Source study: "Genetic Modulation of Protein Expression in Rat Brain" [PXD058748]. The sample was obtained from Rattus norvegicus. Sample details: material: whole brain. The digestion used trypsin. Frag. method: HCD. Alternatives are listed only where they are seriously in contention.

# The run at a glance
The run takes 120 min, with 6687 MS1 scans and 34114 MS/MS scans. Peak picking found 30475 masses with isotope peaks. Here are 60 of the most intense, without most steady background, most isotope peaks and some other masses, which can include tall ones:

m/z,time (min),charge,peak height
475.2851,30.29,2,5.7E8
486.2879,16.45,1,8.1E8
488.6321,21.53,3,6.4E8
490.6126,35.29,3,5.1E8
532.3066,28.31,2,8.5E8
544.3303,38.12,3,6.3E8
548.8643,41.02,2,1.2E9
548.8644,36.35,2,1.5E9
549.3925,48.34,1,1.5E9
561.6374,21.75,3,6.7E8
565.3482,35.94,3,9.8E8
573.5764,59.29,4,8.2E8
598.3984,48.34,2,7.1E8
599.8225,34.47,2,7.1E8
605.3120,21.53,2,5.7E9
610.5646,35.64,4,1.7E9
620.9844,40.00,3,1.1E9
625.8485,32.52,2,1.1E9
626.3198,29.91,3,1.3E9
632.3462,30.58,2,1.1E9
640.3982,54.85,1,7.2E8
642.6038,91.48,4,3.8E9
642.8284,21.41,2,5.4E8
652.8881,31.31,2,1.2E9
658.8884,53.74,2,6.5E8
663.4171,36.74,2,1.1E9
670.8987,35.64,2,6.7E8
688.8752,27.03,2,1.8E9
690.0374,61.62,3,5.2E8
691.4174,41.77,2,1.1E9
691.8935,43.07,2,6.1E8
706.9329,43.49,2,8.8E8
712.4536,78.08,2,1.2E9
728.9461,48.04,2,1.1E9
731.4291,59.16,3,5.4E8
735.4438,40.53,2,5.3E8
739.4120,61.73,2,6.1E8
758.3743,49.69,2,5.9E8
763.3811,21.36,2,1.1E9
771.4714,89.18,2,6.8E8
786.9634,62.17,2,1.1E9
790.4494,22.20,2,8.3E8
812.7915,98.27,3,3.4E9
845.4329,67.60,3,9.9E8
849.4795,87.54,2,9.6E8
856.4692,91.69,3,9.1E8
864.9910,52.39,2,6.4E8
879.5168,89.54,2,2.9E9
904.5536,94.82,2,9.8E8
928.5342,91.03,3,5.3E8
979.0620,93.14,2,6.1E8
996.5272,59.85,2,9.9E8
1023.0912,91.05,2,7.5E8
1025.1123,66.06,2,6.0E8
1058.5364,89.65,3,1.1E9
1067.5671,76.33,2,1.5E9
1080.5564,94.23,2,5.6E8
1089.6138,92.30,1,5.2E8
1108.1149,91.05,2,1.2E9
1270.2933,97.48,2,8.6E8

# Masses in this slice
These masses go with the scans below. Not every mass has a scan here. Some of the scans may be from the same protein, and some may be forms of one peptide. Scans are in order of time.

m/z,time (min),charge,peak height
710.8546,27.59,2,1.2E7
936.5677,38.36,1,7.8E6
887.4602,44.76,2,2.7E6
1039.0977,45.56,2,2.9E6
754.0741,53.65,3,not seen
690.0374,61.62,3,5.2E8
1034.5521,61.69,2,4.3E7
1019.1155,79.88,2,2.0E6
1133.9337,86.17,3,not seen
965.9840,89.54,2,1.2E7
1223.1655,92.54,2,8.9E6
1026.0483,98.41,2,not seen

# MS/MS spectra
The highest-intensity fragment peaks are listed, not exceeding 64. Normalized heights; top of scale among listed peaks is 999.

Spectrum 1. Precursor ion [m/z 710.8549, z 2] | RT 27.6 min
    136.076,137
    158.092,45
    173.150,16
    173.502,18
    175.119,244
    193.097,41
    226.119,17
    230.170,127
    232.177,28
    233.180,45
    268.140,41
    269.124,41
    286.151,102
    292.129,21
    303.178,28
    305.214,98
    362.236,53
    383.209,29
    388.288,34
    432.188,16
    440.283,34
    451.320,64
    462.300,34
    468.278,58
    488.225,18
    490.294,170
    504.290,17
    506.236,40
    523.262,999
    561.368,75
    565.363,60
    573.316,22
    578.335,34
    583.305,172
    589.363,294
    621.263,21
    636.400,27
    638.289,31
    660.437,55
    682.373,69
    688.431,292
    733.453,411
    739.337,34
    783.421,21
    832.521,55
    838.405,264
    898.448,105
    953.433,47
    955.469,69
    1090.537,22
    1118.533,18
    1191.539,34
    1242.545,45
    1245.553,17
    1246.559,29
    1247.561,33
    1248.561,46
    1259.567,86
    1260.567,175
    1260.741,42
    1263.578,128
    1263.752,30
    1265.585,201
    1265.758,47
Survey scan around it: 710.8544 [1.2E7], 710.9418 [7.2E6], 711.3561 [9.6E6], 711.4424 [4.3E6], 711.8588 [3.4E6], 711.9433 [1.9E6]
Peak labels:
175.12  y1
303.18  y2
523.26  y4
638.29  y5
739.34  y6
838.41  y7
953.43  y8
468.28  b1
583.31  b2
682.37  b3
783.42  b4
898.45  b5
955.47  b6
1118.53  b7
158.09  y1-17
286.15  y2-17
506.24  y4-17
621.26  y5-17
440.28  a1
1090.54  a7
292.13  internal YQ
136.08  imm. Y
305.21  tag ion
Peptide candidates:
#1 (tmtpro)-YDVTDGYQR, 99%
From: Metabotropic glutamate receptor 5 (Grm5, P31424)
Apparently also in the isolation window: (tmtpro)-GQVVPANK(tmtpro) (2+, m/z 710.94): y1 451.32, b2 490.29, y2 565.36, b3 589.36, y3 636.40, b4 688.43, y4 733.45, y5 832.52

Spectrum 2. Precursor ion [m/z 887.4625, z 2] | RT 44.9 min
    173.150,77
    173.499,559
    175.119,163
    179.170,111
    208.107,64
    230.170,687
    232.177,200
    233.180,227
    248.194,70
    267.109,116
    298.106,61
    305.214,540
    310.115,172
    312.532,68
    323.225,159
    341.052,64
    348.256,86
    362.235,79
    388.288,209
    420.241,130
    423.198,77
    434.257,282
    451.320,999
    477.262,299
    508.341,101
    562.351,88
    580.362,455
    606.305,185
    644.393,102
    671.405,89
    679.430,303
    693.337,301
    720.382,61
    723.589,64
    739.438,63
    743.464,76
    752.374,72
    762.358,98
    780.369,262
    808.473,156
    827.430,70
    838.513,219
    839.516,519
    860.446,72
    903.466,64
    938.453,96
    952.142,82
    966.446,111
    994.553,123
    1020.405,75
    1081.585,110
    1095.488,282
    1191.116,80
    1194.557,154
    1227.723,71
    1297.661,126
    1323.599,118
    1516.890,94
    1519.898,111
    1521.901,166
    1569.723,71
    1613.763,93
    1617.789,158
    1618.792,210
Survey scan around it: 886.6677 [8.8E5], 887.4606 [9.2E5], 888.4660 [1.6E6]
Peak labels:
451.32  y1
580.36  y2
679.43  y3
808.47  y4
994.55  y5
1081.59  y6
1297.66  y8
362.24  b1
477.26  b2
606.31  b3
693.34  b4
780.37  b5
966.45  b6
1095.49  b7
1194.56  b8
1323.60  b9
562.35  y2-18
762.36  b5-18
752.37  a5
938.45  a6
305.21  tag ion
Peptide candidates:
#1 (tmtpro)-GDESSWEVEK(tmtpro), 99%
From: RCG51505, isoform CRA_a (Palm3, A6IYB5)

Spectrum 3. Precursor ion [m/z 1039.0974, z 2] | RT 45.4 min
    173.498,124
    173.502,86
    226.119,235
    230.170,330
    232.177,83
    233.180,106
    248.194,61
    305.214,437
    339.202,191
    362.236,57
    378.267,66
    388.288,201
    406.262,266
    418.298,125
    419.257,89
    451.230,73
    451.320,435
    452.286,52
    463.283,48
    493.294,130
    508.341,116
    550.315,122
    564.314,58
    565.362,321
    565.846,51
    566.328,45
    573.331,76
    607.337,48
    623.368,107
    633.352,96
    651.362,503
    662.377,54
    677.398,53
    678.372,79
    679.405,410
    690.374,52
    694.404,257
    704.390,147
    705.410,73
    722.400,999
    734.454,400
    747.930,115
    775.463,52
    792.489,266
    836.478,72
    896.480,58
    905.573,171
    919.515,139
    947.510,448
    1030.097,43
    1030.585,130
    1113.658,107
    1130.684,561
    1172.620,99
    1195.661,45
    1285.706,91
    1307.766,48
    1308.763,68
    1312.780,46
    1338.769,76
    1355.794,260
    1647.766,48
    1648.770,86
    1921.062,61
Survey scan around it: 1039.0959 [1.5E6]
Peak labels:
451.32  y1
565.36  y2
679.41  y3
792.49  y4
905.57  y5
1130.68  y7
565.85  y7^2+
1355.79  y9
836.48  y13^2+
406.26  b1
493.29  b2
550.32  b3
651.36  b4
722.40  b5
947.51  b7
1172.62  b9
1285.71  b10
662.38  y3-17
775.46  y4-17
1113.66  y7-17
1338.77  y9-17
705.41  y10-17^2+
633.35  b4-18
704.39  b5-18
378.27  a1
623.37  a4
694.40  a5
919.52  a7
1030.10  prec-18^2+
1030.59  prec-17^2+
226.12  internal PQ
339.20  internal PQL
451.23  internal PQPQ
452.29  internal PQLL
564.31  internal PQPQL
566.33  internal PQLLN
677.40  internal PQPQLL
305.21  tag ion
Peptide candidates:
#1 (tmtpro)-TSGTAPQPQLLNNK(tmtpro), 99%
From: leucine--tRNA ligase (Lars2, A0A8I5ZU78)

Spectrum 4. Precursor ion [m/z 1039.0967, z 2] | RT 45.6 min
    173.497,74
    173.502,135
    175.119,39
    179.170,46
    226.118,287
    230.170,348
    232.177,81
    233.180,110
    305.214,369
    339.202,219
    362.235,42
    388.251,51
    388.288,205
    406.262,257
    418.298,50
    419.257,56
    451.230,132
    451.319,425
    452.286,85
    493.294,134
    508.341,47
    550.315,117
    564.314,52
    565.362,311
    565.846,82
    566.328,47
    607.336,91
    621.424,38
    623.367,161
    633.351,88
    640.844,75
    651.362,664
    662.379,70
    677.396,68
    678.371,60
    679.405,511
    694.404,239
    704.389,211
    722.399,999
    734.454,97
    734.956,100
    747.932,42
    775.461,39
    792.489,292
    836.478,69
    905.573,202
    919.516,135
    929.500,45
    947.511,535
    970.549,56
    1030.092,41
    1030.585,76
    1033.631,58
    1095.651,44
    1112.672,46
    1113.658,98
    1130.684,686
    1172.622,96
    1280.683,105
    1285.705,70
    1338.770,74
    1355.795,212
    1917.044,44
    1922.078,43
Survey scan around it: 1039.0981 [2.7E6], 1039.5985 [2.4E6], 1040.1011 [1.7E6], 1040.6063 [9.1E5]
The same precursor as scan 3 and at about the same time. Shared peaks include that scan's y2, y3, y4, y5, y7, y7^2+, y9 and y13^2+.
Peak labels:
451.32  y1
565.36  y2
679.41  y3
792.49  y4
905.57  y5
1033.63  y6
1130.68  y7
565.85  y7^2+
1355.80  y9
836.48  y13^2+
406.26  b1
493.29  b2
550.32  b3
651.36  b4
722.40  b5
947.51  b7
1172.62  b9
1285.71  b10
662.38  y3-17
775.46  y4-17
1113.66  y7-17
1338.77  y9-17
633.35  b4-18
704.39  b5-18
929.50  b7-18
623.37  a4
694.40  a5
919.52  a7
1030.09  prec-18^2+
1030.59  prec-17^2+
226.12  internal PQ
339.20  internal PQL
451.23  internal PQPQ
452.29  internal PQLL
564.31  internal PQPQL
566.33  internal PQLLN
677.40  internal PQPQLL
305.21  tag ion
Peptide candidates:
#1 (tmtpro)-TSGTAPQPQLLNNK(tmtpro), 99%
From: leucine--tRNA ligase (Lars2, A0A8I5ZU78)

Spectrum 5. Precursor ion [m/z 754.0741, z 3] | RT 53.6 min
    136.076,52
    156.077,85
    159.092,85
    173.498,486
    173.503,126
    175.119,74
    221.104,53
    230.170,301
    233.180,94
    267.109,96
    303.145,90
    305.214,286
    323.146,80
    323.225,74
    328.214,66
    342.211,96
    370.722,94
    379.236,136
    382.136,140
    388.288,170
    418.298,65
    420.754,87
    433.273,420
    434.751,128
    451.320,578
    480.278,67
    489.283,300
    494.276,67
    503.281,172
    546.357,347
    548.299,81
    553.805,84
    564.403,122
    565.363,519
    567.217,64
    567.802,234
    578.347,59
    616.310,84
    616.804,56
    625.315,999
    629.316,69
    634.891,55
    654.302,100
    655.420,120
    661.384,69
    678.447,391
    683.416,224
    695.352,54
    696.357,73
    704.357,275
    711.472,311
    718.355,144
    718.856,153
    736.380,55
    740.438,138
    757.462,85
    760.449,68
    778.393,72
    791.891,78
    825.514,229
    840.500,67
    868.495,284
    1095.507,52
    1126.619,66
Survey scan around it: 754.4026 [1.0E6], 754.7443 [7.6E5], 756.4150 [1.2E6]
Peak labels:
451.32  y1
565.36  y2
678.45  y3
825.51  y4
1126.62  y6
433.27  b1
546.36  b2
683.42  b3
342.21  b3^2+
740.44  b4
370.72  b4^2+
868.50  b5
434.75  b5^2+
503.28  b6^2+
567.80  b7^2+
625.32  b8^2+
718.36  b9^2+
791.89  b10^2+
494.28  b6-18^2+
616.31  b8-18^2+
616.80  b8-17^2+
655.42  a3
840.50  a5
267.11  internal HE
323.15  internal HGQ
382.14  internal HED
159.09  imm. W
305.21  tag ion
718.86  b9^2+ isotope
Peptide candidates:
#1 (tmtpro)-QLHGQHEDWFINK(tmtpro), 99%
From: Deoxyguanosine kinase (Dguok, D3ZDE4)

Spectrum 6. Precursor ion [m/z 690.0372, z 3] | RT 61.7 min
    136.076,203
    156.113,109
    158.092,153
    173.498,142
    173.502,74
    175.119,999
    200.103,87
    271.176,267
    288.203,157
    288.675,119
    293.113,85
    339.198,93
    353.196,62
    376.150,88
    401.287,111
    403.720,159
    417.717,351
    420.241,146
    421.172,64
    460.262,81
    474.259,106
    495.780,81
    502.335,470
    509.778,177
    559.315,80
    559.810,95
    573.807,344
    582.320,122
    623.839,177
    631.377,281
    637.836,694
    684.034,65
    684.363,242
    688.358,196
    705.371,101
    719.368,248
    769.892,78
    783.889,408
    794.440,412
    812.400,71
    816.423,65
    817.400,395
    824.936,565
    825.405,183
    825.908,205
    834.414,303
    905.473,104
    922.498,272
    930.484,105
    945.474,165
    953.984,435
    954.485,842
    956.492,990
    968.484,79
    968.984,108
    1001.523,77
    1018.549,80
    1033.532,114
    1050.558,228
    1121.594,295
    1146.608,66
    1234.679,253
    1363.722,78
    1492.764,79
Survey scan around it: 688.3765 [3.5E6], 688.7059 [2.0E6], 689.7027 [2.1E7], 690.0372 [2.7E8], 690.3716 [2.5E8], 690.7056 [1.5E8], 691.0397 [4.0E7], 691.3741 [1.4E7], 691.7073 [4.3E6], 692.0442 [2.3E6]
Peak labels:
175.12  y1
288.20  y2
401.29  y3
502.34  y4
631.38  y5
794.44  y6
922.50  y7
1050.56  y8
1121.59  y9
1234.68  y10
1363.72  y11
1492.76  y12
824.94  y13^2+
420.24  b1
288.68  b2^2+
353.20  b3^2+
417.72  b4^2+
474.26  b5^2+
1018.55  b6
509.78  b6^2+
1146.61  b7
573.81  b7^2+
637.84  b8^2+
719.37  b9^2+
783.89  b10^2+
158.09  y1-17
271.18  y2-17
905.47  y7-17
1033.53  y8-17
559.32  b2-17
688.36  b3-17
816.42  b4-18
817.40  b4-17
930.48  b5-17
1001.52  b6-17
825.41  b11-18^2+
684.03  prec-18^3+
684.36  prec-17^3+
200.10  internal AQ
293.11  internal YE
421.17  internal QYE
136.08  imm. Y
825.91  b11-18^2+ isotope
Peptide candidates:
#1 (tmtpro)-DREELAQQYETILR, 99%
From: Synaptic vesicle glycoprotein 2A (Sv2a, Q02563)

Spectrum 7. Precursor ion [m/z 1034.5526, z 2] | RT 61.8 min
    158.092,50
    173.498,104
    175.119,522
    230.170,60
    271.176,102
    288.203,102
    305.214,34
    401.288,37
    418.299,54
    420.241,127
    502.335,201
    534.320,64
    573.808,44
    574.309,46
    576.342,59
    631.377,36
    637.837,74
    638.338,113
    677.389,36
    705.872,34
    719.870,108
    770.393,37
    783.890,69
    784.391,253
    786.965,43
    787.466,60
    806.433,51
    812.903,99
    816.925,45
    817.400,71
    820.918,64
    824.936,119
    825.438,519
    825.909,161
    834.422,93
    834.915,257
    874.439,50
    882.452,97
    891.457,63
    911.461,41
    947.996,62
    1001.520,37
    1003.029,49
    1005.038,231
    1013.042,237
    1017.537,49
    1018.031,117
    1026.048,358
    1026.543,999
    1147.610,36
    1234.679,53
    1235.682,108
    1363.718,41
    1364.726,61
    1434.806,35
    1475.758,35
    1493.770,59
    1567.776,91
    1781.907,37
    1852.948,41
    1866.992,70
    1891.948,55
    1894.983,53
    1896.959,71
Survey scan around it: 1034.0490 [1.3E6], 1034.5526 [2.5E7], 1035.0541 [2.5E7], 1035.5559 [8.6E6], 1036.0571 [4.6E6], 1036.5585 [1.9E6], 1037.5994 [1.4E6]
The same neutral mass as scan 6, in a different charge state and at about the same time. The peaks in common include scan 6's y1, y2, y3, y4, y5, y10, y11 and y13^2+.
Peak labels:
175.12  y1
288.20  y2
401.29  y3
502.34  y4
631.38  y5
1234.68  y10
1363.72  y11
824.94  y13^2+
420.24  b1
576.34  b2
834.42  b4
573.81  b7^2+
637.84  b8^2+
783.89  b10^2+
158.09  y1-17
271.18  y2-17
817.40  b4-17
1001.52  b6-17
677.39  a3
806.43  a4
1026.05  prec-17^2+
305.21  tag ion
574.31  b7^2+ isotope
638.34  b8^2+ isotope
1364.73  y11 isotope
Peptide candidates:
#1 (tmtpro)-DREELAQQYETILR, 99%
From: Synaptic vesicle glycoprotein 2A (Sv2a, Q02563)

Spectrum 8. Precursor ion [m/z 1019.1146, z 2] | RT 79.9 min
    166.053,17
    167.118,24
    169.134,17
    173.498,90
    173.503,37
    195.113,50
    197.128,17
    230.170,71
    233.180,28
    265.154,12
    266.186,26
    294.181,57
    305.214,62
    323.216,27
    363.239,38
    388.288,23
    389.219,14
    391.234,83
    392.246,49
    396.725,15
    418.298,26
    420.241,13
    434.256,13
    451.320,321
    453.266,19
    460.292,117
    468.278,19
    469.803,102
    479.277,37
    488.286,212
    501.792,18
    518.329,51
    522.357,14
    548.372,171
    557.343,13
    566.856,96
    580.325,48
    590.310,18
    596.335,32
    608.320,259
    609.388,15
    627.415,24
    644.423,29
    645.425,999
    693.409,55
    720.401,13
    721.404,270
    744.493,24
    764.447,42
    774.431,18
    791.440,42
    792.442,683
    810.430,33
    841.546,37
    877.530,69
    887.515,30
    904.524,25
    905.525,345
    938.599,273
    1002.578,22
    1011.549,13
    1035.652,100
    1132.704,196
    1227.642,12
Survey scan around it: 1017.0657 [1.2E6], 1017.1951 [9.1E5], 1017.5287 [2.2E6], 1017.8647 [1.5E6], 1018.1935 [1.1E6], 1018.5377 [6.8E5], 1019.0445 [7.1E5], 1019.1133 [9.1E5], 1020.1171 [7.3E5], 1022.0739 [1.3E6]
Peak labels:
451.32  y1
548.37  y2
645.43  y3
744.49  y4
841.55  y5
938.60  y6
1035.65  y7
518.33  y7^2+
1132.70  y8
566.86  y8^2+
392.25  b1
479.28  b2
608.32  b3
721.40  b4
792.44  b5
905.53  b6
1002.58  b7
627.42  y3-18
590.31  b3-18
774.43  b5-18
887.52  b6-18
580.33  a3
693.41  a4
764.45  a5
877.53  a6
167.12  internal PP-28
169.13  internal PV-28
195.11  internal PP
197.13  internal PV
294.18  internal PPV
389.22  internal PPPP
391.23  internal PPPV
488.29  internal PPPPV
305.21  tag ion
Peptide candidates:
#1 (tmtpro)-SSEIALPPPPVPPK(tmtpro), 99%
From: GRB2 associated regulator of MAPK1 subtype 1 (Garem1, A0A8I6AHF4)

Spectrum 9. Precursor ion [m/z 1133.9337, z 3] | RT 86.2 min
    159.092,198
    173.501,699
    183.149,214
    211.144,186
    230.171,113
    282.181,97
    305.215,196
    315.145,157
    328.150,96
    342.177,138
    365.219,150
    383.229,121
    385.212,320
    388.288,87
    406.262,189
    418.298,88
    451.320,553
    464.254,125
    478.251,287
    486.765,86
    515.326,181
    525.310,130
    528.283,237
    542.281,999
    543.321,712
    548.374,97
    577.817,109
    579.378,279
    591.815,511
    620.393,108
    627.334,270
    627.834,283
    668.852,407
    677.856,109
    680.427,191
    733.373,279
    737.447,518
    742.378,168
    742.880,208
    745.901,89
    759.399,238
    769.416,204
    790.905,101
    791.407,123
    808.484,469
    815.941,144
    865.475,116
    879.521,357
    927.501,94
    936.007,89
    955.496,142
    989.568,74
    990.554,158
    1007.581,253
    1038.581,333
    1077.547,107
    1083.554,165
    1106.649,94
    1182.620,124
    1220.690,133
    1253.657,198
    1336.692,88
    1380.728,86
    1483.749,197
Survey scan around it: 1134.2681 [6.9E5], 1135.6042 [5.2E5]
Peak labels:
451.32  y1
579.38  y2
680.43  y3
737.45  y4
808.48  y5
879.52  y6
1007.58  y7
1106.65  y8
1220.69  y9
1380.73  y22^2+
406.26  b1
543.32  b2
769.42  b4
385.21  b4^2+
955.50  b5
478.25  b5^2+
1083.55  b6
542.28  b6^2+
1182.62  b7
591.82  b7^2+
1253.66  b8
627.33  b8^2+
677.86  b9^2+
1483.75  b10
742.38  b10^2+
790.91  b11^2+
989.57  y7-18
990.55  y7-17
759.40  y11-17^2+
525.31  b2-18
1336.69  b9-18
668.85  b9-18^2+
733.37  b10-18^2+
515.33  a2
927.50  a5
183.15  internal PI-28
211.14  internal PI
282.18  internal PIA
315.15  internal WQ
328.15  internal TEP
342.18  internal QNV
383.23  internal PIAT
159.09  imm. W
305.22  tag ion
627.83  b8^2+ isotope
742.88  b10^2+ isotope
791.41  b11^2+ isotope
Peptide candidates:
#1 (tmtpro)-THPEWQVATEPIATWQNVQAAGTQK(tmtpro), 99%
From: Deoxyguanosine kinase (Dguok, D3ZDE4)

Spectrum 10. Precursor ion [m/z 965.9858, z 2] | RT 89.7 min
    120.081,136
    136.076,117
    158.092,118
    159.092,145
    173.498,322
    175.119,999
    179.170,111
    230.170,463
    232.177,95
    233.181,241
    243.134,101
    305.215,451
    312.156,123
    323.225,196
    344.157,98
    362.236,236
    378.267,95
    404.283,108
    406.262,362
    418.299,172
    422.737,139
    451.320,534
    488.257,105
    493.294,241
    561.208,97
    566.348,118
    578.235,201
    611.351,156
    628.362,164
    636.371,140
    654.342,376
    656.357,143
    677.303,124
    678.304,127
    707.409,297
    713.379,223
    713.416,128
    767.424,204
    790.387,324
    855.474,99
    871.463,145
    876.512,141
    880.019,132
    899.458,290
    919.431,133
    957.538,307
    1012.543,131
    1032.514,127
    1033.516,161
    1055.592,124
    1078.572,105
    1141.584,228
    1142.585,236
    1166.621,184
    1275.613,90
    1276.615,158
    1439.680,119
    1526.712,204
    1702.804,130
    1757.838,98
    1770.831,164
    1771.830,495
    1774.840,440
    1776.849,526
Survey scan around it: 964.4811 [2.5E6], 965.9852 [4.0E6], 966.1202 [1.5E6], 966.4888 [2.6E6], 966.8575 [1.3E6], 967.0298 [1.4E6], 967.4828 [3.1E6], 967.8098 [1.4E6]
Peak labels:
175.12  y1
578.24  y5
677.30  y6
790.39  y7
919.43  y8
1032.51  y9
1275.61  y11
406.26  b1
493.29  b2
656.36  b3
713.38  b4
899.46  b5
1012.54  b6
1141.58  b7
158.09  y1-17
344.16  y3-17
561.21  y5-17
378.27  a1
628.36  a3
871.46  a5
136.08  imm. Y
159.09  imm. W
305.22  tag ion
1033.52  y9 isotope
1142.59  b7 isotope
Peptide candidates:
#1 (tmtpro)-TSYGWIEIVGC(cam)ADR, 99%
From: Glycine--tRNA ligase (Gars1, Q5I0G4)

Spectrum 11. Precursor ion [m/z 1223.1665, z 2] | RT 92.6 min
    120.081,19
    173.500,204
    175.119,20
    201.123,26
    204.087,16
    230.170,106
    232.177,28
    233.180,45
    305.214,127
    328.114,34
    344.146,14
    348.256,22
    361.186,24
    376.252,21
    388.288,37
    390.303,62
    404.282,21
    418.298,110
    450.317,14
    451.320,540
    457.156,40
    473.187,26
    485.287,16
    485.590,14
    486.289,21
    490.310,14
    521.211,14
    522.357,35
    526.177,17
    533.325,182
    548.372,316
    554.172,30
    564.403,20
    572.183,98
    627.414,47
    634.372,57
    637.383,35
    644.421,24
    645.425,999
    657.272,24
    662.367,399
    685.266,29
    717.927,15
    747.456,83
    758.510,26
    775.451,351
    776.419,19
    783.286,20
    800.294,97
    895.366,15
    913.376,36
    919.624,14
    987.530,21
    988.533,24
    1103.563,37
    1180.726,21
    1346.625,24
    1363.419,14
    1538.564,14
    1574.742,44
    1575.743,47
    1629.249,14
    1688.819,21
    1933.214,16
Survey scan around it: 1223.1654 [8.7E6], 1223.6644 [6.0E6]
Peak labels:
451.32  y1
548.37  y2
645.43  y3
758.51  y4
418.30  b1
533.33  b2
662.37  b3
775.45  b4
987.53  b6
1346.63  b9
1574.74  b11
627.41  y3-18
390.30  a1
634.37  a3
747.46  a4
328.11  internal PDD
344.15  internal DLD
457.16  internal PDDE
473.19  internal DEDL
572.18  internal PDDED
685.27  internal PDDEDL
305.21  tag ion
988.53  b6 isotope
1575.74  b11 isotope
Peptide candidates:
#1 (tmtpro)-LDEIPDDEDLDLIPPK(tmtpro), 99%
From: Family with sequence similarity 219, member B (Fam219b, A0ABK0M146)

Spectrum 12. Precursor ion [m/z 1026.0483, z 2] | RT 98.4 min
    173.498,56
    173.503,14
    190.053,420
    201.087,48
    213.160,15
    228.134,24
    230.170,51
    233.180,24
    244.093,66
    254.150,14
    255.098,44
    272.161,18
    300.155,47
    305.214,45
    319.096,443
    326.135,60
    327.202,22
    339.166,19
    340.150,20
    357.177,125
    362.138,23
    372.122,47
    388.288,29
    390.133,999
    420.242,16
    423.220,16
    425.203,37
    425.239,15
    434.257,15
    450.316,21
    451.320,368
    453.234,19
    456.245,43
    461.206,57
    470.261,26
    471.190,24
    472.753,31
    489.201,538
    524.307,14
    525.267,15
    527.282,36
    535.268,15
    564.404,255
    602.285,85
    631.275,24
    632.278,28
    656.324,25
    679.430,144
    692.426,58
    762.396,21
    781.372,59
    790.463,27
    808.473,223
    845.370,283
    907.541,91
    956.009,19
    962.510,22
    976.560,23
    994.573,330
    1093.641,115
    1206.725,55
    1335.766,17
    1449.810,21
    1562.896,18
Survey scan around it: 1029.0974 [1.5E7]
Peak labels:
451.32  y1
564.40  y2
679.43  y3
808.47  y4
907.54  y5
994.57  y6
1093.64  y7
1206.73  y8
1335.77  y9
1449.81  y10
1562.90  y11
190.05  b1
319.10  b2
390.13  b3
489.20  b4
602.29  b5
845.37  b7
790.46  y4-18
976.56  y6-18
255.10  b2-64
326.14  b3-64
372.12  b3-18
425.20  b4-64
471.19  b4-18
781.37  b7-64
362.14  a3
461.21  a4
201.09  internal EA
213.16  internal VL
228.13  internal LN
244.09  internal NE
300.16  internal EAV
327.20  internal VLN
339.17  internal LNE-18
357.18  internal LNE
456.25  internal VLNE
470.26  internal LNEL
305.21  tag ion
Peptide candidates:
#1 (ac)-M(ox)EAVLNELVSVEDLK(tmtpro), 99%
From: Mitochondrial fission 1 protein (Fis1, P84817)

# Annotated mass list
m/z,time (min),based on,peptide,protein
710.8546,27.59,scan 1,(tmtpro)-YDVTDGYQR,Grm5
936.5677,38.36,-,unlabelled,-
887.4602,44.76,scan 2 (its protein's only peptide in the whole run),(tmtpro)-GDESSWEVEK(tmtpro),Palm3 (rests on one peptide)
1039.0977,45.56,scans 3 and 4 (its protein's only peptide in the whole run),(tmtpro)-TSGTAPQPQLLNNK(tmtpro),Lars2 (rests on one peptide)
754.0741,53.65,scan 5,(tmtpro)-QLHGQHEDWFINK(tmtpro),Dguok
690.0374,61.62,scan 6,(tmtpro)-DREELAQQYETILR,Sv2a
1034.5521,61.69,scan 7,(tmtpro)-DREELAQQYETILR,Sv2a
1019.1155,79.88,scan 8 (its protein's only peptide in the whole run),(tmtpro)-SSEIALPPPPVPPK(tmtpro),Garem1 (rests on one peptide)
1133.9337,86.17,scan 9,(tmtpro)-THPEWQVATEPIATWQNVQAAGTQK(tmtpro),Dguok
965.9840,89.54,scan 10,(tmtpro)-TSYGWIEIVGC(cam)ADR,Gars1
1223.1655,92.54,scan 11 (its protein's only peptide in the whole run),(tmtpro)-LDEIPDDEDLDLIPPK(tmtpro),Fam219b (rests on one peptide)
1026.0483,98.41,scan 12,(ac)-M(ox)EAVLNELVSVEDLK(tmtpro),Fis1

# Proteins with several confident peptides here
- Scans 5 and 9: 2 peptides of Deoxyguanosine kinase (Dguok, D3ZDE4). These scans cover residues 61-85 and 277-289 of its 334 residues.